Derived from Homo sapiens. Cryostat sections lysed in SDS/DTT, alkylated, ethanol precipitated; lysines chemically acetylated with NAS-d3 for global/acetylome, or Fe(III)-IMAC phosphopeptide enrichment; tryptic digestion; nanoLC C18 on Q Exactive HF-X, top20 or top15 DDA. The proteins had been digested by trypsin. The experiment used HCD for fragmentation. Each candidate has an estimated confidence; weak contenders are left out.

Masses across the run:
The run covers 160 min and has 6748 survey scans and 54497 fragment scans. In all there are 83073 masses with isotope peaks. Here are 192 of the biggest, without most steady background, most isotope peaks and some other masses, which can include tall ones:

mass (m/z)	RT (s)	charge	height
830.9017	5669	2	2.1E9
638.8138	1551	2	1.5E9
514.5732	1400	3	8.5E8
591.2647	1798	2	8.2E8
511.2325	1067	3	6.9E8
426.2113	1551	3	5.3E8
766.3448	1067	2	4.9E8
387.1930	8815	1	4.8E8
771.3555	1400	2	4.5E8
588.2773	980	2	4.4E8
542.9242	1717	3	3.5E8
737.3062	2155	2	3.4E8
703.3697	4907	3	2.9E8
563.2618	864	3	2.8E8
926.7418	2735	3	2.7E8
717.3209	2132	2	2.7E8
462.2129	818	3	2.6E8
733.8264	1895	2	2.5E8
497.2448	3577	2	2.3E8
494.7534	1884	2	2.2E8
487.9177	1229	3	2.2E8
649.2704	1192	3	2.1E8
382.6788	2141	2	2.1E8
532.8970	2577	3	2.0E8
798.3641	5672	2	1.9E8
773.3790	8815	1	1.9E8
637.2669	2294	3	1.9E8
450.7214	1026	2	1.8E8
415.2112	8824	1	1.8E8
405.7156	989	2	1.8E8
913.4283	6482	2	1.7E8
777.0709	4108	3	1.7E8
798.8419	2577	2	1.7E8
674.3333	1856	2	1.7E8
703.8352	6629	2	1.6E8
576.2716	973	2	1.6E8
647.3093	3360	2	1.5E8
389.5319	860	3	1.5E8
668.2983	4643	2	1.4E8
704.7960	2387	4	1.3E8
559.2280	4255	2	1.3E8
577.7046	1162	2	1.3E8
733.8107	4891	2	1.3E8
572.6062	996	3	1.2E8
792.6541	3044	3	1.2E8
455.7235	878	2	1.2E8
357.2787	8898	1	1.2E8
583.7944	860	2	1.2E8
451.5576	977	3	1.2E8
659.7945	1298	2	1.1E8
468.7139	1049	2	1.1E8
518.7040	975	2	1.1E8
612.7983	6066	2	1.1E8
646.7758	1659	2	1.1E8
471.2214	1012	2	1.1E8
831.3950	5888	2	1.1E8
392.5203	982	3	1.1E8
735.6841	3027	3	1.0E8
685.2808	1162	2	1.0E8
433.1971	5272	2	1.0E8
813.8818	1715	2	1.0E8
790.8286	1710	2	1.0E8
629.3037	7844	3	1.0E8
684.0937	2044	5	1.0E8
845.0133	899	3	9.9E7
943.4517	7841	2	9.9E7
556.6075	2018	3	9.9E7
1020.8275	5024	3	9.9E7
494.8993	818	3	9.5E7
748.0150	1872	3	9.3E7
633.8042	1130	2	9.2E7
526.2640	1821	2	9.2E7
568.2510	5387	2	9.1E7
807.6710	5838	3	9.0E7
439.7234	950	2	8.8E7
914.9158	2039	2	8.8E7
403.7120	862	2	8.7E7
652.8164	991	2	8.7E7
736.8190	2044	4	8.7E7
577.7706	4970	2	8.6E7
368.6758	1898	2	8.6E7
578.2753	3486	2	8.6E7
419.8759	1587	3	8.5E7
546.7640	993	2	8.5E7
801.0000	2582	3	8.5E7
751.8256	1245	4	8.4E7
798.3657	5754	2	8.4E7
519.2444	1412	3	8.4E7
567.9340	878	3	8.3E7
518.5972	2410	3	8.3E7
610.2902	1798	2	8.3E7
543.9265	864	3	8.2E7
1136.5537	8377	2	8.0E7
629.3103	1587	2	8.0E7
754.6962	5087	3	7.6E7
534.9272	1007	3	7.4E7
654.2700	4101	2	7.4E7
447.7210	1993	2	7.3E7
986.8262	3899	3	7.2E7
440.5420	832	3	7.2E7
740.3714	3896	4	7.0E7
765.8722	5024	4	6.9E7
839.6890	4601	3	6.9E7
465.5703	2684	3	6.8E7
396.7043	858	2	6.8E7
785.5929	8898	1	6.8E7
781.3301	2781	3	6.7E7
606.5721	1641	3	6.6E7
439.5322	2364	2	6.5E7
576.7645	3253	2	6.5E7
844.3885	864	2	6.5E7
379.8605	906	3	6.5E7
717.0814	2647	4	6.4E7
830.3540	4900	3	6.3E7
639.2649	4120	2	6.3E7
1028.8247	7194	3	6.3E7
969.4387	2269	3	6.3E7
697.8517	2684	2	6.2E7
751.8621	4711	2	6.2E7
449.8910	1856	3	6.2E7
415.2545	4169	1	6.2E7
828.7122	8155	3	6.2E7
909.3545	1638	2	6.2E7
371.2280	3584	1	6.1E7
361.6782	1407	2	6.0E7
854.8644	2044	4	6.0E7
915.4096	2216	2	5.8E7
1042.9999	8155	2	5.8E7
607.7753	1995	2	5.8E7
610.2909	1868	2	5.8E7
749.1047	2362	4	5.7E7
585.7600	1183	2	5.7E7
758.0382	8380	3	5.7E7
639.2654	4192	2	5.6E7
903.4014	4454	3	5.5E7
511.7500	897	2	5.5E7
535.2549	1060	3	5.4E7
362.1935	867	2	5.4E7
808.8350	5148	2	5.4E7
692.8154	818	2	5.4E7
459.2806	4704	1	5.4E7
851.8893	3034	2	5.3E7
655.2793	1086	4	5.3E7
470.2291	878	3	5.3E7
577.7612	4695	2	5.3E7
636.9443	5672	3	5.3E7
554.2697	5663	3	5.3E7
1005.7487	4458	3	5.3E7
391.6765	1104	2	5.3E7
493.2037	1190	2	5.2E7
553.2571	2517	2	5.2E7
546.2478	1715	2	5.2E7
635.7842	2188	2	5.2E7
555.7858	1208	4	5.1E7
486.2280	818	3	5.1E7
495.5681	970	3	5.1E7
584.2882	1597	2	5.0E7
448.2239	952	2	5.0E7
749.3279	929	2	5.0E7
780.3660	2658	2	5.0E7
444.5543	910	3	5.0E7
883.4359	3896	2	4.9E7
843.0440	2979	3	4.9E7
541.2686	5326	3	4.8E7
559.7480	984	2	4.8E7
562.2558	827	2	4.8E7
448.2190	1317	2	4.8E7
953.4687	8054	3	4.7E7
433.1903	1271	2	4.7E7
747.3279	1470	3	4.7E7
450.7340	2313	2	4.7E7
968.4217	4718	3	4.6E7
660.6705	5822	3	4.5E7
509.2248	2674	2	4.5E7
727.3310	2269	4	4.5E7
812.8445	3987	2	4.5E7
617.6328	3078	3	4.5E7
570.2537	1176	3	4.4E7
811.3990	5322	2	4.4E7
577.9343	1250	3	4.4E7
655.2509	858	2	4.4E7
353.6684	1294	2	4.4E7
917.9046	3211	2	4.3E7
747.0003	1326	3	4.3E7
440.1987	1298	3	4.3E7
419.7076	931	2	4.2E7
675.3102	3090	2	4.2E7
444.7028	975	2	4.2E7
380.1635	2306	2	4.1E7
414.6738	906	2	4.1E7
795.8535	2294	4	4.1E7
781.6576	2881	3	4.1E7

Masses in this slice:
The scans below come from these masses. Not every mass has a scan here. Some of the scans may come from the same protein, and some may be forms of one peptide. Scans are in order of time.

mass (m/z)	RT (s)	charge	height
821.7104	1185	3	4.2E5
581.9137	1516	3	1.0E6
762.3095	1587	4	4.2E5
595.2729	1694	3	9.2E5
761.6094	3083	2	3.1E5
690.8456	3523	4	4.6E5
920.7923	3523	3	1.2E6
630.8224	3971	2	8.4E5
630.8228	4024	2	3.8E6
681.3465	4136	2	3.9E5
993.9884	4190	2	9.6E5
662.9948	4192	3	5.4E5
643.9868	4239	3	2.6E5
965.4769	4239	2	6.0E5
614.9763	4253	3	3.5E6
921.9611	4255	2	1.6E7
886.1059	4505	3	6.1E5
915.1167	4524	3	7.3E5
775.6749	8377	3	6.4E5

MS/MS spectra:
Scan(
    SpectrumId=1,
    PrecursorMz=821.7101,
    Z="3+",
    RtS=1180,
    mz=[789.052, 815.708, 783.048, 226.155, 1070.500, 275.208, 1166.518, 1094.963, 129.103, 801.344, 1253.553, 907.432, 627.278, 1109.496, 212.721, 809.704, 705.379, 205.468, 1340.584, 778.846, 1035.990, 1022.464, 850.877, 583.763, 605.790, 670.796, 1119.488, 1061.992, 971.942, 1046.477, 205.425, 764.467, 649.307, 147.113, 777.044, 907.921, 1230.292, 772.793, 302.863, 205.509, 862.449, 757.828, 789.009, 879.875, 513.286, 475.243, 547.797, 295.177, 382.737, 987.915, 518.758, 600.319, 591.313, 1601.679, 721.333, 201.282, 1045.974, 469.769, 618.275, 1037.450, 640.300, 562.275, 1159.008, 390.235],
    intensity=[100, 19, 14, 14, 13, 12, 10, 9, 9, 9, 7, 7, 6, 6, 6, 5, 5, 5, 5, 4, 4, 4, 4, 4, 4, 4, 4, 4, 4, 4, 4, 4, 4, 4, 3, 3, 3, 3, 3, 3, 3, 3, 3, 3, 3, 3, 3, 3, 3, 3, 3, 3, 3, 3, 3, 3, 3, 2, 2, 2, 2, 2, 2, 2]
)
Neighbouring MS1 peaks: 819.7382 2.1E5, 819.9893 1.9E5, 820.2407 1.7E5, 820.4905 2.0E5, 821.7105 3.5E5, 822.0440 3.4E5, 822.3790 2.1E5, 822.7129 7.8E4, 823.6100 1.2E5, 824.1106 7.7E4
Peaks accounted for:
m/z 147.113: y1 +K
m/z 1166.518: b11
m/z 583.763: b11(2+)
m/z 1253.553: b12 +S
m/z 627.278: b12(2+)
m/z 1340.584: b13 +S
m/z 670.796: b13(2+)
m/z 129.103: y1-18
m/z 618.275: b12-18(2+)
m/z 815.708: p-17(3+)
Candidate sequences:
#1 SSRM[Oxidation]ETVSNASSSSNPSS[Phospho]PGRIK with an M+1 precursor - 25%
#2 SSRM[Oxidation]ETVSNASSSSNPS[Phospho]SPGRIK with an M+1 precursor - 10%
#3 anything else - 65%

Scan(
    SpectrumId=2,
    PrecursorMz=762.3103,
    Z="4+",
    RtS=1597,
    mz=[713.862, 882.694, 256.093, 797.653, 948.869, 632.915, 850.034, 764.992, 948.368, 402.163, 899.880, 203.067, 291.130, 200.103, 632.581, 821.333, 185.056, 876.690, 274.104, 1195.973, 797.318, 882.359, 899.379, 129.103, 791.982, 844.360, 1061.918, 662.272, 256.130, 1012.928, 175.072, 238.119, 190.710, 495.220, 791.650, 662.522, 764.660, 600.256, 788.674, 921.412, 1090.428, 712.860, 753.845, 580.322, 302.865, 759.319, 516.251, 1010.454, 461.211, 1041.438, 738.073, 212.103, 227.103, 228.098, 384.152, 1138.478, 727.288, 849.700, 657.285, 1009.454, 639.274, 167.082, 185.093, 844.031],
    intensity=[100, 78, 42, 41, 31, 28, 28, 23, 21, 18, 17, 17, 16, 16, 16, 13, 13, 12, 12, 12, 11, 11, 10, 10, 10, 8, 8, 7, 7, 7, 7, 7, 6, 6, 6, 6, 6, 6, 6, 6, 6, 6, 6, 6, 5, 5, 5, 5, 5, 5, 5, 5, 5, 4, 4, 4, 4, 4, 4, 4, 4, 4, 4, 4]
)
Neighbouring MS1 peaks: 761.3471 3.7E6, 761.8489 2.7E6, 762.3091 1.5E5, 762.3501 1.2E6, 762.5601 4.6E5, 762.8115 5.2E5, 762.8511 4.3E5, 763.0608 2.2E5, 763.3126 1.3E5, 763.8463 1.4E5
Peaks accounted for:
m/z 921.412: y7
m/z 461.211: y7(2+)
m/z 759.319: y12(2+)
m/z 948.368: y16(2+)
m/z 632.581: y16(3+)
m/z 797.318: y21(3+)
m/z 882.359: y24(3+) +PSA
m/z 203.067: b2 +DS
m/z 274.104: b3 +A
m/z 402.163: b4 +Q
m/z 657.285: b7 +PSA
m/z 899.379: y16-98(2+)
m/z 185.056: b2-18
m/z 256.093: b3-18
m/z 384.152: b4-18
m/z 639.274: b7-18
m/z 175.072: a2
m/z 212.103: int(PGG)
m/z 238.119: int(PSA-18)
m/z 256.130: int(PSA)
m/z 495.220: int(PNGPE)
m/z 632.915: y16(3+)+i
m/z 899.880: y16-98(2+)+i
m/z 948.869: y16(2+)+i
Candidate sequences:
#1 DSAQPSAPNGPEPGGS[Phospho]DQEHSPHHQC[Carbamidomethyl]SR - 80%
#2 DSAQPSAPNGPEPGGSDQEHS[Phospho]PHHQC[Carbamidomethyl]SR - 10%

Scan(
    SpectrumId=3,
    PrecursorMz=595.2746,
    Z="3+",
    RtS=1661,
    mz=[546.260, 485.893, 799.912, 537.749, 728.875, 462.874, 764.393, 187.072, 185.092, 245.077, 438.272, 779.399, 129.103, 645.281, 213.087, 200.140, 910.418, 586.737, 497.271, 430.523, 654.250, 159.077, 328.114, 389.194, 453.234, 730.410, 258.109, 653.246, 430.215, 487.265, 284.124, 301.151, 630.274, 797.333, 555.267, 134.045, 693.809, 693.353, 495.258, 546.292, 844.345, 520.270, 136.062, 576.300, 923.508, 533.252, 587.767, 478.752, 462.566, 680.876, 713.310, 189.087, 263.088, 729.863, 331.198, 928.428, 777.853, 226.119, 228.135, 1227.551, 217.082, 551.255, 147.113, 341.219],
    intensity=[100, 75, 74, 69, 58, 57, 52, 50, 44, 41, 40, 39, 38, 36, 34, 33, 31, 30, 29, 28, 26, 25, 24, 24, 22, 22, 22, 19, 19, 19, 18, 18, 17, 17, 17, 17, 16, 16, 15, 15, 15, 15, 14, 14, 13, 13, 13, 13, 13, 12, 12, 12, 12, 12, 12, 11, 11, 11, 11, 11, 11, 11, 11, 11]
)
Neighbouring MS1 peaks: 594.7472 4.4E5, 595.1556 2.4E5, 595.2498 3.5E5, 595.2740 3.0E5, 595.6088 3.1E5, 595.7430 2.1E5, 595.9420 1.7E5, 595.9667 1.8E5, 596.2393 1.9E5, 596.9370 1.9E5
Peaks accounted for:
m/z 301.151: y3 +PQG
m/z 495.258: y5 +PP
m/z 487.265: y9(2+)
m/z 213.087: b2 +DP
m/z 328.114: b3 +D
m/z 630.274: b6 +SSK
m/z 645.281: b11(2+)
m/z 693.809: b12(2+) +P
m/z 187.072: y2-17
m/z 284.124: y3-17
m/z 478.752: y9-17(2+)
m/z 777.853: y14-17(2+)
m/z 713.310: b7-98
m/z 185.092: a2
Candidate sequences:
#1 DPDSSKT[Phospho]PPQRPPPQG - 50%
#2 DPDS[Phospho]SKTPPQRPPPQG - 20%
#3 DPDSS[Phospho]KTPPQRPPPQG - 10%
#4 anything else - 20%

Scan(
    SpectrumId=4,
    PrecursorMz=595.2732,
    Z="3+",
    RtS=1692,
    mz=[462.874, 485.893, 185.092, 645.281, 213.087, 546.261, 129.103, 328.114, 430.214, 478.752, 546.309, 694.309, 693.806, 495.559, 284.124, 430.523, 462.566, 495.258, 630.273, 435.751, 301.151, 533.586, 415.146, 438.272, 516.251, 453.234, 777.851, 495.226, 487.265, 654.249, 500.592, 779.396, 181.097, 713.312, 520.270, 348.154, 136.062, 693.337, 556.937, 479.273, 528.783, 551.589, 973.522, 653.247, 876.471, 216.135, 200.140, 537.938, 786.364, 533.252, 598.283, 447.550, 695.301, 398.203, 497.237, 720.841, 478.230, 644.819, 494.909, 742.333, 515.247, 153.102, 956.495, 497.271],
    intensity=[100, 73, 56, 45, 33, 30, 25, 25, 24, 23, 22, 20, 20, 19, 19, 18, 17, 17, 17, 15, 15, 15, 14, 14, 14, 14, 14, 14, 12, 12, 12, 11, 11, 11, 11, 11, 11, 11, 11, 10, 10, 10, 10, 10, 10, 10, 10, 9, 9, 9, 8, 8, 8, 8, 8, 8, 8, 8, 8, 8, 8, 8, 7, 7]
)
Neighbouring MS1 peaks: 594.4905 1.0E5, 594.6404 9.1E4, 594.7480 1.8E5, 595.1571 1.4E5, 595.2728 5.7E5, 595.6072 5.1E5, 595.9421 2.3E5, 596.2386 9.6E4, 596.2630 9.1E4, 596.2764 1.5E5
Peaks accounted for:
m/z 301.151: y3 +PQG
m/z 398.203: y4 +P
m/z 495.258: y5 +P
m/z 876.471: y8 +PQR
m/z 973.522: y9 +P
m/z 487.265: y9(2+)
m/z 786.364: y14(2+)
m/z 213.087: b2 +DP
m/z 328.114: b3 +D
m/z 415.146: b4 +S
m/z 630.273: b6 +SK
m/z 645.281: b11(2+)
m/z 693.806: b12(2+) +P
m/z 742.333: b13(2+) +P
m/z 284.124: y3-17
m/z 478.230: y5-17
m/z 956.495: y9-17
m/z 478.752: y9-17(2+)
m/z 528.783: y10-98(2+)
m/z 777.851: y14-17(2+)
m/z 713.312: b7-98
m/z 644.819: b12-98(2+)
m/z 185.092: a2
m/z 479.273: int(PPQR)
m/z 515.247: int(PDSSK)
m/z 694.309: b12(2+)+i
Candidate sequences:
#1 DPDSSKT[Phospho]PPQRPPPQG - 90%
#2 DPDSS[Phospho]KTPPQRPPPQG - 5%

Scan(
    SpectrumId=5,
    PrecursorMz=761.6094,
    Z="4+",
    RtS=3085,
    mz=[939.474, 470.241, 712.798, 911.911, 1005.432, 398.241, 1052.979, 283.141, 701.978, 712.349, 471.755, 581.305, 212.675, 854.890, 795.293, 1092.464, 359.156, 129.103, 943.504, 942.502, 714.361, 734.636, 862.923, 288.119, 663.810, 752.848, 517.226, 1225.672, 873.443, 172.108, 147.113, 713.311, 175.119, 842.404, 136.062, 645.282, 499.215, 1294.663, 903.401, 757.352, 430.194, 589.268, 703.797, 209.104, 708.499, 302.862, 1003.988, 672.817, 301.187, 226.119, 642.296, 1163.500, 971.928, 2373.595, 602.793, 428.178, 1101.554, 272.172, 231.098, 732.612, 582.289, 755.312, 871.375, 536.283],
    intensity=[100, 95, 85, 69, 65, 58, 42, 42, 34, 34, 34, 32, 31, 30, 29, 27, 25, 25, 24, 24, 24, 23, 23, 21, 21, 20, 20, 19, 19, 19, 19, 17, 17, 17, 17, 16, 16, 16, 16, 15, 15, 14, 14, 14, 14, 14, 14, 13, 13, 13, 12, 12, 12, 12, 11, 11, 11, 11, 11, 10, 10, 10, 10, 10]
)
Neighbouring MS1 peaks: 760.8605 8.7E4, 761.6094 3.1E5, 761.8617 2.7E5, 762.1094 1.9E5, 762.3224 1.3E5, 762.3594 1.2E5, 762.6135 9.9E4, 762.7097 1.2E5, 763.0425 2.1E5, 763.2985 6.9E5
Peaks accounted for:
m/z 147.113: y1 +K
m/z 301.187: y3 +PG
m/z 398.241: y4 +P
m/z 714.361: y7 +GMQ
m/z 939.474: y9 +PQ
m/z 470.241: y9(2+)
m/z 645.282: b11(2+)
m/z 854.890: b15(2+)
m/z 589.268: b16(3+) +G
m/z 911.911: b17(2+) +G
m/z 1052.979: b20(2+) +PGQ
m/z 129.103: y1-18
m/z 602.793: y12-17(2+)
m/z 713.311: b7-98
m/z 862.923: b17-98(2+)
m/z 903.401: b17-17(2+)
m/z 1003.988: b20-98(2+)
m/z 757.352: p-17(4+)
m/z 283.141: int(PQG)
Candidate sequences:
#1 DPDSSKT[Phospho]PPQRPPPQGGPGQPQGMQPPGK - 45%
#2 DPDS[Phospho]SKTPPQRPPPQGGPGQPQGMQPPGK - 20%
#3 DPDSS[Phospho]KTPPQRPPPQGGPGQPQGMQPPGK - 20%

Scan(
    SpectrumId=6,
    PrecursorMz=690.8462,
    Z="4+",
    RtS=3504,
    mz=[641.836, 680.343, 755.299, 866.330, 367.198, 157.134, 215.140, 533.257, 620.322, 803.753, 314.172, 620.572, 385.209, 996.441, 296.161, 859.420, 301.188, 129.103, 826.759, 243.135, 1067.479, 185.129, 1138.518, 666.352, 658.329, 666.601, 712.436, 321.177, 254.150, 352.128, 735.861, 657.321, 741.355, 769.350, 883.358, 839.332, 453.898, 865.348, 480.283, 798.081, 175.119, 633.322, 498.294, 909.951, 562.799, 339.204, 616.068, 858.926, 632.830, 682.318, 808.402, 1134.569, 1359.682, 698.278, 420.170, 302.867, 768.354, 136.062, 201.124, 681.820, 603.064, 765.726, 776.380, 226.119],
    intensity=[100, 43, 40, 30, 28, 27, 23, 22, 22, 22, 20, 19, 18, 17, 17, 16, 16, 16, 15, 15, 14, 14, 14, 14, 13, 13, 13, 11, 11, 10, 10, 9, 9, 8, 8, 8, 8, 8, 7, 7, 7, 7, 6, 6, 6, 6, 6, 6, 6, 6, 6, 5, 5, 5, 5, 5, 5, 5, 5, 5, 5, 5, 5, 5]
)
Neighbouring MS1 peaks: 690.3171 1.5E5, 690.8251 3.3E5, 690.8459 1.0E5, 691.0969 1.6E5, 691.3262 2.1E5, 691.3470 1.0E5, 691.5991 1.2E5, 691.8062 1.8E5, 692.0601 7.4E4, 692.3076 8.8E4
Peaks accounted for:
m/z 321.177: y3 +SSK
m/z 533.257: y5 +PD
m/z 776.380: y7 +KD
m/z 1134.569: y11
m/z 1359.682: y13 +PQ
m/z 680.343: y13(2+)
m/z 453.898: y13(3+)
m/z 808.402: y15(2+) +QQ
m/z 858.926: y16(2+) +T
m/z 803.753: y22(3+)
m/z 603.064: y22(4+)
m/z 859.420: y23(3+) +S[Phospho]
m/z 185.129: b2 +AL
m/z 352.128: b3 +S[Phospho]
m/z 129.103: y1-18
m/z 735.861: y14-17(2+)
m/z 254.150: b3-98
m/z 157.134: a2
m/z 666.352: p-98(4+)
m/z 666.601: p-98(4+)+i
Candidate sequences:
#1 ALS[Phospho]PQRPLTTQQPQSGTLKDPDSSK - 90%

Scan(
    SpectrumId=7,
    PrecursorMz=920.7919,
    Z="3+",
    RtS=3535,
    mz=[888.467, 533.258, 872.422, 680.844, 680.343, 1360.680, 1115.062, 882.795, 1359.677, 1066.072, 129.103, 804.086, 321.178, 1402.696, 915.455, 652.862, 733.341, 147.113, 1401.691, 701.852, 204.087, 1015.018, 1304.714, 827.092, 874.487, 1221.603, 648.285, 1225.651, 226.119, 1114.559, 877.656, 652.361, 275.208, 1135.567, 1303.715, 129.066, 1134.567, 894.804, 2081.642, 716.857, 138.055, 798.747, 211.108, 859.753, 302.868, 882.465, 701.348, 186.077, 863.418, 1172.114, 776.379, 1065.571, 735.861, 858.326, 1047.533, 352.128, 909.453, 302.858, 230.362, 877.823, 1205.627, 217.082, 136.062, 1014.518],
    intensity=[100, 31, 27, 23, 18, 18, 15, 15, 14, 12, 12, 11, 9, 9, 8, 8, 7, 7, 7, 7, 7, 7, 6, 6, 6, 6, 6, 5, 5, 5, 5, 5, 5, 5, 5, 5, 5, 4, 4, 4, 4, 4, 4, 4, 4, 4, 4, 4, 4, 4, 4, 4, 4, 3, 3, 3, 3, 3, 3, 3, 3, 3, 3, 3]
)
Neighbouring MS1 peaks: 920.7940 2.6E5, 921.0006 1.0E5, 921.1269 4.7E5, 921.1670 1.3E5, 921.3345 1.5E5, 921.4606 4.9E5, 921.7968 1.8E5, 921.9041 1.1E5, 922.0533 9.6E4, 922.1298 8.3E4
The same neutral mass as scan 6, in a different charge state. The peaks in common include scan 6's b3, y3, y5, y7, y11, y13 and y13(2+).
Peaks accounted for:
m/z 147.113: y1 +K
m/z 321.178: y3 +SS
m/z 533.258: y5 +PD
m/z 648.285: y6 +D
m/z 776.379: y7 +K
m/z 1047.533: y10 +GTL
m/z 1134.567: y11 +S
m/z 1359.677: y13 +PQ
m/z 680.343: y13(2+)
m/z 909.453: y17(2+)
m/z 1014.518: y19(2+) +PL
m/z 352.128: b3 +ALS[Phospho]
m/z 733.341: b6 +PQR
m/z 1401.691: b12
m/z 701.348: b12(2+)
m/z 1114.559: b20(2+)
m/z 129.103: y1-18
m/z 735.861: y14-17(2+)
m/z 1303.715: b12-98
m/z 652.361: b12-98(2+)
m/z 1065.571: b20-98(2+)
m/z 652.862: b12-98(2+)+i
m/z 680.844: y13(2+)+i
m/z 1015.018: y19(2+)+i
m/z 1135.567: y11+i
m/z 1304.714: b12-98+i
m/z 1360.680: y13+i
m/z 1402.696: b12+i
Candidate sequences:
#1 ALS[Phospho]PQRPLTTQQPQSGTLKDPDSSK - 90%

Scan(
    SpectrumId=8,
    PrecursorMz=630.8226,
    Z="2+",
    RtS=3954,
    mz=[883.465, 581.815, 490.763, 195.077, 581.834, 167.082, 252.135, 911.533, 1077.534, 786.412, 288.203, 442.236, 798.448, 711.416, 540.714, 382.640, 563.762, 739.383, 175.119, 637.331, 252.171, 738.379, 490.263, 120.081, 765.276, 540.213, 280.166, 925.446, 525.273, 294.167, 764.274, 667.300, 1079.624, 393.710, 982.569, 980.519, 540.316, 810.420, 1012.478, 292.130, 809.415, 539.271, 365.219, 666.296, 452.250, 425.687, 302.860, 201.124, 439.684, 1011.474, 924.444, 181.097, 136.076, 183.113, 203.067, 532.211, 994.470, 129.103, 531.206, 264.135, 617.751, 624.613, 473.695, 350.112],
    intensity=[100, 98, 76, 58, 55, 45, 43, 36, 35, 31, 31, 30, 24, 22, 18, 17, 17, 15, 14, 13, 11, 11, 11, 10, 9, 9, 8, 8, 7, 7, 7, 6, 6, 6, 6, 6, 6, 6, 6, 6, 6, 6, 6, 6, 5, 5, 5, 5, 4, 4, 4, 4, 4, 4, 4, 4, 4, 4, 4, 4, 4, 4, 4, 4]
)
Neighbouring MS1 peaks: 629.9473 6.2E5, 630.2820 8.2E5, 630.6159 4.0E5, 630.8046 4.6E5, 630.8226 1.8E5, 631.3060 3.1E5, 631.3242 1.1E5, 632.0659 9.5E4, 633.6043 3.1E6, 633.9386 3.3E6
Peaks accounted for:
m/z 711.416: y6
m/z 798.448: y7 +S
m/z 911.533: y8 +L
m/z 982.569: y9 +A
m/z 1079.624: y10 +P
m/z 540.316: y10(2+)
m/z 350.112: b3 +T[Phospho]PA
m/z 181.097: b2-98
m/z 252.135: b3-98
m/z 365.219: b4-98
m/z 452.250: b5-98
m/z 1011.474: b9-17
m/z 581.834: p-98(2+)
Candidate sequences:
#1 T[Phospho]PALSPQRPLT - 99%

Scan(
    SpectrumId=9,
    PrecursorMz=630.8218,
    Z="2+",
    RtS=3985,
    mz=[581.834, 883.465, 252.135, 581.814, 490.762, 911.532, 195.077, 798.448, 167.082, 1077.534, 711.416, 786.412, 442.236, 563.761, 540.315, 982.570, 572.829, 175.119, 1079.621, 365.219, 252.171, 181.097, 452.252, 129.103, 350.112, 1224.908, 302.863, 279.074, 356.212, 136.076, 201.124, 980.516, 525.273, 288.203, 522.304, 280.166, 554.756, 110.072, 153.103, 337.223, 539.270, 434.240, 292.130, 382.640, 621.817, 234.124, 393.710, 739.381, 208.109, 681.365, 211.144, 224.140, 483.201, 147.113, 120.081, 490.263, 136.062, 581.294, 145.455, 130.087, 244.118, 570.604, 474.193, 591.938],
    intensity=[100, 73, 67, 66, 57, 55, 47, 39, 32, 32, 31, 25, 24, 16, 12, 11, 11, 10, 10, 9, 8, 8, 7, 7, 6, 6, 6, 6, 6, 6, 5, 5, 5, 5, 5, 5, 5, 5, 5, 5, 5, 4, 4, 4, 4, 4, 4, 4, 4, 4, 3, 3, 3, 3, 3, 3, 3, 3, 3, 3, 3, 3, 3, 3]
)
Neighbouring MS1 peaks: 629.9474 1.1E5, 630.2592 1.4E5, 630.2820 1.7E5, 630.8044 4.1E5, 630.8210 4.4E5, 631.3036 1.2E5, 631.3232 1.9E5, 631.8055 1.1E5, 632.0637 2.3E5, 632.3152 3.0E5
Same precursor as scan 8. Recurring here: scan 8's b3, y6, y7, y8, y9, y10 and y10(2+).
Peaks accounted for:
m/z 711.416: y6
m/z 356.212: y6(2+)
m/z 798.448: y7 +S
m/z 911.532: y8 +L
m/z 982.570: y9 +A
m/z 1079.621: y10 +P
m/z 540.315: y10(2+)
m/z 279.074: b2 +T[Phospho]P
m/z 350.112: b3 +A
m/z 181.097: b2-98
m/z 252.135: b3-98
m/z 365.219: b4-98
m/z 452.252: b5-98
m/z 522.304: b10-98(2+)
m/z 581.834: p-98(2+)
m/z 621.817: p-18(2+)
m/z 201.124: int(LS)
m/z 211.144: int(PL)
Candidate sequences:
#1 T[Phospho]PALSPQRPLT - 99%

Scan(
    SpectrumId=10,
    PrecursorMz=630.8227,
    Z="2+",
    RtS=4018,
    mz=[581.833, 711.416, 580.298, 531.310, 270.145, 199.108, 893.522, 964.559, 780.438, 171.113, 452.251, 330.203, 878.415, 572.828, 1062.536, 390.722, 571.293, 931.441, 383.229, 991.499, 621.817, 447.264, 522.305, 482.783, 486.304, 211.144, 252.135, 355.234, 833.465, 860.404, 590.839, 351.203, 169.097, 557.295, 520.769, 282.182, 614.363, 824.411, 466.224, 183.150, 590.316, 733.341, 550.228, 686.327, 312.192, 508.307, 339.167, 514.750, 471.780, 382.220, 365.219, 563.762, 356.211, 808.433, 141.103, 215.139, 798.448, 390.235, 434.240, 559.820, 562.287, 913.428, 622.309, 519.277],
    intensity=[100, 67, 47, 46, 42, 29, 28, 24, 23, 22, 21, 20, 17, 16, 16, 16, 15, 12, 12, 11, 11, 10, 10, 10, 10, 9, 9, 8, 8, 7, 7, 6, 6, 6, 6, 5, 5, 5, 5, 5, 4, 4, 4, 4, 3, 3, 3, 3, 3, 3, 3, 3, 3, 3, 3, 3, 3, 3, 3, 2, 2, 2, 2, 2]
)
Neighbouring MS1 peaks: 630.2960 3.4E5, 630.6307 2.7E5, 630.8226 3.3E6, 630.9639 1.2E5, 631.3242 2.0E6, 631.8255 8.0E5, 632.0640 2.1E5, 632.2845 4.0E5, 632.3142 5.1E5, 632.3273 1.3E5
Peaks accounted for:
m/z 330.203: y3 +PLT
m/z 486.304: y4 +R
m/z 614.363: y5 +Q
m/z 711.416: y6 +P
m/z 356.211: y6(2+)
m/z 878.415: y7 +S[Phospho]
m/z 991.499: y8 +L
m/z 1062.536: y9 +A
m/z 580.298: y10(2+) +P
m/z 199.108: b2 +TP
m/z 270.145: b3 +A
m/z 383.229: b4 +L
m/z 550.228: b5 +S[Phospho]
m/z 931.441: b8 +PQR
m/z 466.224: b8(2+)
m/z 514.750: b9(2+) +P
m/z 571.293: b10(2+) +L
m/z 215.139: y2-18
m/z 312.192: y3-18
m/z 780.438: y7-98
m/z 860.404: y7-18
m/z 390.722: y7-98(2+)
m/z 893.522: y8-98
m/z 447.264: y8-98(2+)
m/z 964.559: y9-98
m/z 482.783: y9-98(2+)
m/z 531.310: y10-98(2+)
m/z 252.135: b3-18
m/z 365.219: b4-18
m/z 452.251: b5-98
m/z 833.465: b8-98
m/z 913.428: b8-18
m/z 522.305: b10-98(2+)
m/z 562.287: b10-18(2+)
m/z 171.113: a2
m/z 355.234: a4
m/z 581.833: p-98(2+)
m/z 621.817: p-18(2+)
m/z 622.309: p-17(2+)
m/z 141.103: int(PA-28)
m/z 169.097: int(PA)
m/z 183.150: int(PL-28)
m/z 211.144: int(PL)
m/z 282.182: int(PAL)
m/z 382.220: int(PQR)
Candidate sequences:
#1 TPALS[Phospho]PQRPLT - 99%

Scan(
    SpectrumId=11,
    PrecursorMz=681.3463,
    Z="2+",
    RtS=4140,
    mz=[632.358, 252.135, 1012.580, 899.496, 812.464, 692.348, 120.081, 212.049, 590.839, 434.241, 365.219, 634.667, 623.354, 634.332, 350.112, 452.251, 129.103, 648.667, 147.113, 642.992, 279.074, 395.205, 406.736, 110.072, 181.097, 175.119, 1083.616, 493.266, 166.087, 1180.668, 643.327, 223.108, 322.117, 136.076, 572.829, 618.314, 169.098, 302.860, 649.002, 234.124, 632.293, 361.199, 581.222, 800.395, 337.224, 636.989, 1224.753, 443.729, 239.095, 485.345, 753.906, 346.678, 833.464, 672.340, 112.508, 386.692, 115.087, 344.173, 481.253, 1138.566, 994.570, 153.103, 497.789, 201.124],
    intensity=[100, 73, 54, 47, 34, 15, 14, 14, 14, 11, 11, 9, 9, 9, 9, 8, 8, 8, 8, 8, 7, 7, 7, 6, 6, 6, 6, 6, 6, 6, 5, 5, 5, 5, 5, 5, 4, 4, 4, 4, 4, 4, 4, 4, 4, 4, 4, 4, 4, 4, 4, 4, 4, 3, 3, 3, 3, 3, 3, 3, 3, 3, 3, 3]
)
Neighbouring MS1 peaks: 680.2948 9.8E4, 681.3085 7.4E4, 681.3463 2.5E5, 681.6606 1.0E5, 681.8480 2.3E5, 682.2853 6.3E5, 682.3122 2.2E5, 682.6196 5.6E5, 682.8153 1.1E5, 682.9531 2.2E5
Compared with scan 8, the neutral mass is about 101.05 Da heavier. Shared peaks include scan 8's b3. Shifted by that mass: scan 8's y6 to 812.464 (y7 here), y7 to 899.496 (y8 here), y8 to 1012.580 (y9 here), y9 to 1083.616 (y10 here), y10 to 1180.668 (y11 here).
Peaks accounted for:
m/z 812.464: y7
m/z 406.736: y7(2+)
m/z 899.496: y8 +S
m/z 1012.580: y9 +L
m/z 1083.616: y10 +A
m/z 1180.668: y11 +P
m/z 590.839: y11(2+)
m/z 279.074: b2 +T[Phospho]P
m/z 350.112: b3 +A
m/z 994.570: y9-18
m/z 497.789: y9-18(2+)
m/z 181.097: b2-98
m/z 252.135: b3-98
m/z 365.219: b4-98
m/z 452.251: b5-98
m/z 833.464: b8-98
m/z 572.829: b11-98(2+)
m/z 322.117: a3
m/z 632.358: p-98(2+)
m/z 672.340: p-18(2+)
m/z 169.098: int(PA)
m/z 201.124: int(LS)
Candidate sequences:
#1 T[Phospho]PALSPQRPLTT - 99%

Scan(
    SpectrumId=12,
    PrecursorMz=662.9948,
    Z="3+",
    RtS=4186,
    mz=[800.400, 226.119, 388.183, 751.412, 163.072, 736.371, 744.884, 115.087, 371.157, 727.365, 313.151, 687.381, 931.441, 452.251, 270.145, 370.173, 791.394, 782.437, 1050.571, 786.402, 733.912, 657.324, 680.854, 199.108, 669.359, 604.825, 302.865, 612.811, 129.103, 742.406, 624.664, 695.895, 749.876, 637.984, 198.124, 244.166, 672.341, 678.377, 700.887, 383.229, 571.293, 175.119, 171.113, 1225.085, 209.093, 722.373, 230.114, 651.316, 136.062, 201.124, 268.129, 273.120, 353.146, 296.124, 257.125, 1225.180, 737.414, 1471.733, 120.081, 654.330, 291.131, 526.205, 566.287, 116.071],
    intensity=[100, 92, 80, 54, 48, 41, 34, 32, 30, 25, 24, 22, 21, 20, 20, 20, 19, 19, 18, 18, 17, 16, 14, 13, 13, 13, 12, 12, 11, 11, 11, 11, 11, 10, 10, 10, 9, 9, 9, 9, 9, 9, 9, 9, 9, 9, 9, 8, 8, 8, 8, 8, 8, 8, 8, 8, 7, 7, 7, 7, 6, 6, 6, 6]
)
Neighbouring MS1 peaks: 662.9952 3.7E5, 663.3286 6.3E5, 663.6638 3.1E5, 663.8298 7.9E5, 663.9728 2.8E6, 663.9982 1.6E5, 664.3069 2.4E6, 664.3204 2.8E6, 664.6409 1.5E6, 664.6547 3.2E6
Against scan 10, this peptide measures about 726.33 Da heavier. Recurring here: scan 10's b2, b3, b4, b8 and b10(2+).
Peaks accounted for:
m/z 163.072: y2 +SG
m/z 291.131: y3 +Q
m/z 388.183: y4 +P
m/z 199.108: b2 +TP
m/z 270.145: b3 +A
m/z 383.229: b4 +L
m/z 931.441: b8
m/z 571.293: b10(2+) +PL
m/z 672.341: b12(2+) +TT
m/z 1471.733: b13 +Q
m/z 736.371: b13(2+)
m/z 800.400: b14(2+) +Q
m/z 273.120: y3-18
m/z 370.173: y4-18
m/z 371.157: y4-17
m/z 452.251: b5-98
m/z 612.811: b11-18(2+)
m/z 687.381: b13-98(2+)
m/z 727.365: b13-18(2+)
m/z 751.412: b14-98(2+)
m/z 791.394: b14-18(2+)
m/z 171.113: a2
m/z 657.324: p-17(3+)
m/z 198.124: int(PQ-28)
m/z 226.119: int(PQ)
m/z 230.114: int(TQ)
m/z 257.125: int(QQ)
m/z 313.151: int(PQS)
m/z 669.359: int(PLTTQQ)
Candidate sequences:
#1 TPALS[Phospho]PQRPLTTQQPQSG - 99%

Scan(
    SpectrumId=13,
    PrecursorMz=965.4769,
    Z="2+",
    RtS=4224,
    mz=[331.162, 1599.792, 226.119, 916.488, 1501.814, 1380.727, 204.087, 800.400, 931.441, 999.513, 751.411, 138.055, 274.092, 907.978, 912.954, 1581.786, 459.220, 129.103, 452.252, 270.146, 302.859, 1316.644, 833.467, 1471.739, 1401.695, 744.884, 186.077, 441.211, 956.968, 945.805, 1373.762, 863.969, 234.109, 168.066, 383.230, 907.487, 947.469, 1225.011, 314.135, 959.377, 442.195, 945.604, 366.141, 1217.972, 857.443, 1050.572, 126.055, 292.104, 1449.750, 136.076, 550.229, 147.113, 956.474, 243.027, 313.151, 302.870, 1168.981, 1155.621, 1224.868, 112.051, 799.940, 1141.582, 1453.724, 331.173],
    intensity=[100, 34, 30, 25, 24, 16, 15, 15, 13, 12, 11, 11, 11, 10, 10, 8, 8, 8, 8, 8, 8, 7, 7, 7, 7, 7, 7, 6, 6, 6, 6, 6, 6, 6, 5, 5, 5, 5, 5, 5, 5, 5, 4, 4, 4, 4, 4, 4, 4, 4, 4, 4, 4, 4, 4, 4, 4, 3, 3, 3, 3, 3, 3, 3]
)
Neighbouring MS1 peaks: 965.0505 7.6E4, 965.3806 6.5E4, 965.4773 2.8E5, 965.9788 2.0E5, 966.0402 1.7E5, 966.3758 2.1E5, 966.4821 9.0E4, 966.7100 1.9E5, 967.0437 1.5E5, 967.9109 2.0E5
Compared with scan 12, the neutral mass is about 57.02 Da lighter. Recurring here: that scan's b3, b4, b8, b13 and b14(2+). Moved by the same mass: that scan's y3 to 234.109 (y2 here), y4 to 331.162 (y3 here).
Peaks accounted for:
m/z 234.109: y2 +QS
m/z 331.162: y3 +P
m/z 459.220: y4 +Q
m/z 999.513: y9
m/z 1155.621: y10 +R
m/z 1380.727: y12 +PQ
m/z 270.146: b3 +TPA
m/z 383.230: b4 +L
m/z 550.229: b5 +S[Phospho]
m/z 931.441: b8 +PQR
m/z 1141.582: b10 +PL
m/z 1471.739: b13 +TTQ
m/z 1599.792: b14 +Q
m/z 800.400: b14(2+)
m/z 912.954: b16(2+) +PQ
m/z 313.151: y3-18
m/z 314.135: y3-17
m/z 441.211: y4-18
m/z 442.195: y4-17
m/z 1449.750: y13-98
m/z 452.252: b5-98
m/z 833.467: b8-98
m/z 1373.762: b13-98
m/z 1453.724: b13-18
m/z 1501.814: b14-98
m/z 1581.786: b14-18
m/z 751.411: b14-98(2+)
m/z 799.940: b15-98(2+)
m/z 863.969: b16-98(2+)
m/z 916.488: p-98(2+)
m/z 956.474: p-18(2+)
m/z 956.968: p-17(2+)
m/z 226.119: int(PQ)
Candidate sequences:
#1 TPALS[Phospho]PQRPLTTQQPQS - 99%

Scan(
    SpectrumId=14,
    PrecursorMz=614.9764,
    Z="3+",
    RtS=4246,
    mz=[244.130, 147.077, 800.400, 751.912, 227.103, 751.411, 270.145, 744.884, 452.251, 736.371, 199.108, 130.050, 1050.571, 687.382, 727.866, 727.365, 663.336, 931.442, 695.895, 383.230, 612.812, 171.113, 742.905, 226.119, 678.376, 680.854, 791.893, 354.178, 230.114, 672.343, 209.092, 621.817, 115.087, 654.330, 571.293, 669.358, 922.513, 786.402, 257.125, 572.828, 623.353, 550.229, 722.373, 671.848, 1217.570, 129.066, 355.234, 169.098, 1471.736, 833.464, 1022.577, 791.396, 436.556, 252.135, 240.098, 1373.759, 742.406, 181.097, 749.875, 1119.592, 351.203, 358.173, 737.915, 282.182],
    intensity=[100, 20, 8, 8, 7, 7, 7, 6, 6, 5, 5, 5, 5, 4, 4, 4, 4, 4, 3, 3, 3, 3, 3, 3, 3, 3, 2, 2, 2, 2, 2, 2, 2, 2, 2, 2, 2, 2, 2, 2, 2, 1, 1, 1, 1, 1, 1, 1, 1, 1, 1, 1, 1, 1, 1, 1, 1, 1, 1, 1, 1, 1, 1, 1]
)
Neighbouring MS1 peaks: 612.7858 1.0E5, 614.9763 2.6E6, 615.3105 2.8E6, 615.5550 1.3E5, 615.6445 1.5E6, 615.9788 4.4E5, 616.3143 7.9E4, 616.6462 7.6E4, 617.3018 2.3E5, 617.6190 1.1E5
Compared with scan 13, this peptide measures about 87.03 Da lighter. Shared peaks include scan 13's b3, b4, b5, b8, b13 and b14(2+). Shifted by that mass: scan 13's y2 to 147.077 (y1 here), y3 to 244.130 (y2 here).
Peaks accounted for:
m/z 147.077: y1 +Q
m/z 244.130: y2 +P
m/z 199.108: b2 +TP
m/z 270.145: b3 +A
m/z 383.230: b4 +L
m/z 550.229: b5 +S[Phospho]
m/z 931.442: b8 +PQR
m/z 571.293: b10(2+) +PL
m/z 621.817: b11(2+) +T
m/z 672.343: b12(2+) +T
m/z 1471.736: b13 +Q
m/z 736.371: b13(2+)
m/z 800.400: b14(2+) +Q
m/z 129.066: y1-18
m/z 130.050: y1-17
m/z 226.119: y2-18
m/z 227.103: y2-17
m/z 354.178: y3-18
m/z 1050.571: y9-18
m/z 181.097: b2-18
m/z 252.135: b3-18
m/z 452.251: b5-98
m/z 833.464: b8-98
m/z 572.828: b11-98(2+)
m/z 612.812: b11-18(2+)
m/z 623.353: b12-98(2+)
m/z 663.336: b12-18(2+)
m/z 1373.759: b13-98
m/z 687.382: b13-98(2+)
m/z 727.365: b13-18(2+)
m/z 751.411: b14-98(2+)
m/z 791.396: b14-18(2+)
m/z 791.893: b14-17(2+)
m/z 171.113: a2
m/z 355.234: a4
m/z 169.098: int(PA)
m/z 230.114: int(TQ)
m/z 257.125: int(QQ)
m/z 282.182: int(PAL)
m/z 358.173: int(TQQ)
m/z 669.358: int(PLTTQQ)
m/z 727.866: b13-18(2+)+i
m/z 751.912: b14-98(2+)+i
Candidate sequences:
#1 TPALS[Phospho]PQRPLTTQQPQ - 99%

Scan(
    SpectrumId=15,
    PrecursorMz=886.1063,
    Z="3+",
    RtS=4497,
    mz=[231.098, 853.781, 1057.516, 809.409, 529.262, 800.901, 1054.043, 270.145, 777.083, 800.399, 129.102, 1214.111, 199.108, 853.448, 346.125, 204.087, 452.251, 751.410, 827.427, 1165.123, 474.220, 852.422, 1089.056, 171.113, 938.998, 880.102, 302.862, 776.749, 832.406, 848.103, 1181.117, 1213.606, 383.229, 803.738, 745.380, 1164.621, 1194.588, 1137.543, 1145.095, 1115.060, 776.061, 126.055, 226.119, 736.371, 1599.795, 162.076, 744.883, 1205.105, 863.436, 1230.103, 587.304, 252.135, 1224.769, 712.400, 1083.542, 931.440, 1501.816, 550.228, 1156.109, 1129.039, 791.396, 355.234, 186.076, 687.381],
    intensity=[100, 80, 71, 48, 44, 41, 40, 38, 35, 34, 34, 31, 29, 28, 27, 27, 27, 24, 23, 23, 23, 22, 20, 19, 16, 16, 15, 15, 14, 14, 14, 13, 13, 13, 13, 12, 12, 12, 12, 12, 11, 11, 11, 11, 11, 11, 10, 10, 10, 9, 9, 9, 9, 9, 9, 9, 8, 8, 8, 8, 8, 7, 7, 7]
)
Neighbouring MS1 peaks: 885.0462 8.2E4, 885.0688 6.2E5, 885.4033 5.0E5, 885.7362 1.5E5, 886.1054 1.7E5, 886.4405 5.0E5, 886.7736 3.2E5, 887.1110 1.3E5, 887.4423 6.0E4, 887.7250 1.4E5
Against scan 12, this peptide measures about 669.33 Da heavier. Shared peaks include scan 12's b2, b3, b4, b8, b13(2+) and b14(2+). Moved by the same mass: scan 12's y2 to 832.406 (y8 here), y4 to 1057.516 (y10 here).
Peaks accounted for:
m/z 231.098: y2 +PD
m/z 346.125: y3 +D
m/z 474.220: y4 +K
m/z 587.304: y5 +L
m/z 745.380: y7 +GT
m/z 832.406: y8 +S
m/z 1057.516: y10 +PQ
m/z 529.262: y10(2+)
m/z 863.436: y16(2+)
m/z 1054.043: y19(2+) +PQR
m/z 1137.543: y20(2+) +S[Phospho]
m/z 852.422: y23(3+) +PAL
m/z 199.108: b2 +TP
m/z 270.145: b3 +A
m/z 383.229: b4 +L
m/z 550.228: b5 +S[Phospho]
m/z 931.440: b8 +PQR
m/z 736.371: b13(2+)
m/z 1599.795: b14 +Q
m/z 800.399: b14(2+)
m/z 1213.606: b22(2+)
m/z 1129.039: y20-17(2+)
m/z 1145.095: y21-98(2+)
m/z 252.135: b3-18
m/z 452.251: b5-98
m/z 687.381: b13-98(2+)
m/z 1501.816: b14-98
m/z 751.410: b14-98(2+)
m/z 791.396: b14-18(2+)
m/z 1083.542: b20-17(2+)
m/z 1164.621: b22-98(2+)
m/z 1205.105: b22-17(2+)
m/z 171.113: a2
m/z 355.234: a4
m/z 853.448: p-98(3+)
m/z 880.102: p-18(3+)
m/z 226.119: int(PQ)
m/z 800.901: b14(2+)+i
m/z 853.781: p-98(3+)+i
m/z 1165.123: b22-98(2+)+i
m/z 1214.111: b22(2+)+i
Candidate sequences:
#1 TPALS[Phospho]PQRPLTTQQPQSGTLKDPD - 99%

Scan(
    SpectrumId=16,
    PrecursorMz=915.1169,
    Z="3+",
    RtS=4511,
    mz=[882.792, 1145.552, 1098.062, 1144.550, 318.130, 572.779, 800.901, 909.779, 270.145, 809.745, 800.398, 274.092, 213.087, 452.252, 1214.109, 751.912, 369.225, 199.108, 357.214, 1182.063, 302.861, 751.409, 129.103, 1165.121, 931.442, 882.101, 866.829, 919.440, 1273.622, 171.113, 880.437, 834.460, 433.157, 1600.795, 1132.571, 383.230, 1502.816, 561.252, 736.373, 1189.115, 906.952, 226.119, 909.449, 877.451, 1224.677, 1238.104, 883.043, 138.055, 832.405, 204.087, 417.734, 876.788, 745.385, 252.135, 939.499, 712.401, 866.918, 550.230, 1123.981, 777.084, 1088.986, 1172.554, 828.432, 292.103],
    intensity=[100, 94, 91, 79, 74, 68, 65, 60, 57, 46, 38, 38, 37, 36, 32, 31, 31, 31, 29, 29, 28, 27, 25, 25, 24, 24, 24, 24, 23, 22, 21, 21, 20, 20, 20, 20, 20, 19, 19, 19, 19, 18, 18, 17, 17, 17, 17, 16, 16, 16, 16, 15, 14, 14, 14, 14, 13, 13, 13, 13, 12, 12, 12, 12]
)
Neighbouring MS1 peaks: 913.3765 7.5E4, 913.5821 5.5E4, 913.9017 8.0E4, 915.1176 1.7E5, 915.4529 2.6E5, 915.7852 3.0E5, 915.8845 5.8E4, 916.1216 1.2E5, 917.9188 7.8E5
Compared with scan 15, this peptide measures about 87.03 Da heavier. The peaks in common include scan 15's b2, b3, b4, b5, b8, b13(2+) and b14(2+). Moved by the same mass: that scan's y2 to 318.130 (y3 here), y3 to 433.157 (y4 here), y4 to 561.252 (y5 here), y7 to 832.405 (y8 here), y8 to 919.440 (y9 here).
Peaks accounted for:
m/z 318.130: y3 +PDS
m/z 433.157: y4 +D
m/z 561.252: y5 +K
m/z 832.405: y8 +GTL
m/z 919.440: y9 +S
m/z 1144.550: y11 +PQ
m/z 572.779: y11(2+)
m/z 906.952: y17(2+)
m/z 199.108: b2 +TP
m/z 270.145: b3 +A
m/z 383.230: b4 +L
m/z 550.230: b5 +S[Phospho]
m/z 931.442: b8 +PQR
m/z 736.373: b13(2+)
m/z 800.398: b14(2+) +Q
m/z 1172.554: y21-17(2+)
m/z 252.135: b3-18
m/z 452.252: b5-98
m/z 751.409: b14-98(2+)
m/z 171.113: a2
m/z 909.449: p-17(3+)
m/z 357.214: int(LKD)
m/z 751.912: b14-98(2+)+i
m/z 800.901: b14(2+)+i
m/z 1145.552: y11+i
Candidate sequences:
#1 TPALS[Phospho]PQRPLTTQQPQSGTLKDPDS - 99%

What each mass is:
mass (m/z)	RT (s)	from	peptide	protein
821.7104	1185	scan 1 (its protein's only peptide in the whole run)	SSRM[Oxidation]ETVSNASSSSNPSS[Phospho]PGRIK with an M+1 precursor (only a guess)	PDS5B, if the peptide is right (rests on one peptide)
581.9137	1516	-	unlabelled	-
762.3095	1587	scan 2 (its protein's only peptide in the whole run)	DSAQPSAPNGPEPGGS[Phospho]DQEHSPHHQC[Carbamidomethyl]SR (site uncertain)	LRIG1 (rests on one peptide)
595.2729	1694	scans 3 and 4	DPDSSKT[Phospho]PPQRPPPQG (site uncertain)	SYN2
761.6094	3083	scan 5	DPDSSKT[Phospho]PPQRPPPQGGPGQPQGMQPPGK (site uncertain)	SYN2
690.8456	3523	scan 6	ALS[Phospho]PQRPLTTQQPQSGTLKDPDSSK	SYN2
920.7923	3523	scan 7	ALS[Phospho]PQRPLTTQQPQSGTLKDPDSSK	SYN2
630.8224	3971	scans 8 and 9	T[Phospho]PALSPQRPLT	SYN2
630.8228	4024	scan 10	TPALS[Phospho]PQRPLT	SYN2
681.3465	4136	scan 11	T[Phospho]PALSPQRPLTT	SYN2
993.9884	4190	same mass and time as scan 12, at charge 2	TPALS[Phospho]PQRPLTTQQPQSG	SYN2
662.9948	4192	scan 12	TPALS[Phospho]PQRPLTTQQPQSG	SYN2
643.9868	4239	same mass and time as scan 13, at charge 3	TPALS[Phospho]PQRPLTTQQPQS	SYN2
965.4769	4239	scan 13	TPALS[Phospho]PQRPLTTQQPQS	SYN2
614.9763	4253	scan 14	TPALS[Phospho]PQRPLTTQQPQ	SYN2
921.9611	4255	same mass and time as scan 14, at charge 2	TPALS[Phospho]PQRPLTTQQPQ	SYN2
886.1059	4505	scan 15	TPALS[Phospho]PQRPLTTQQPQSGTLKDPD	SYN2
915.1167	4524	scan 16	TPALS[Phospho]PQRPLTTQQPQSGTLKDPDS	SYN2
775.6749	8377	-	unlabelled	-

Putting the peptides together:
- Scans 4, 5, 6, 7, 8, 9, 10, 11, 12, 13, 14, 15 and 16: 10 peptides of Synapsin-2 (SYN2, Q92777). These scans cover residues 421-470 of its 582 residues. Scan 3 may belong here too.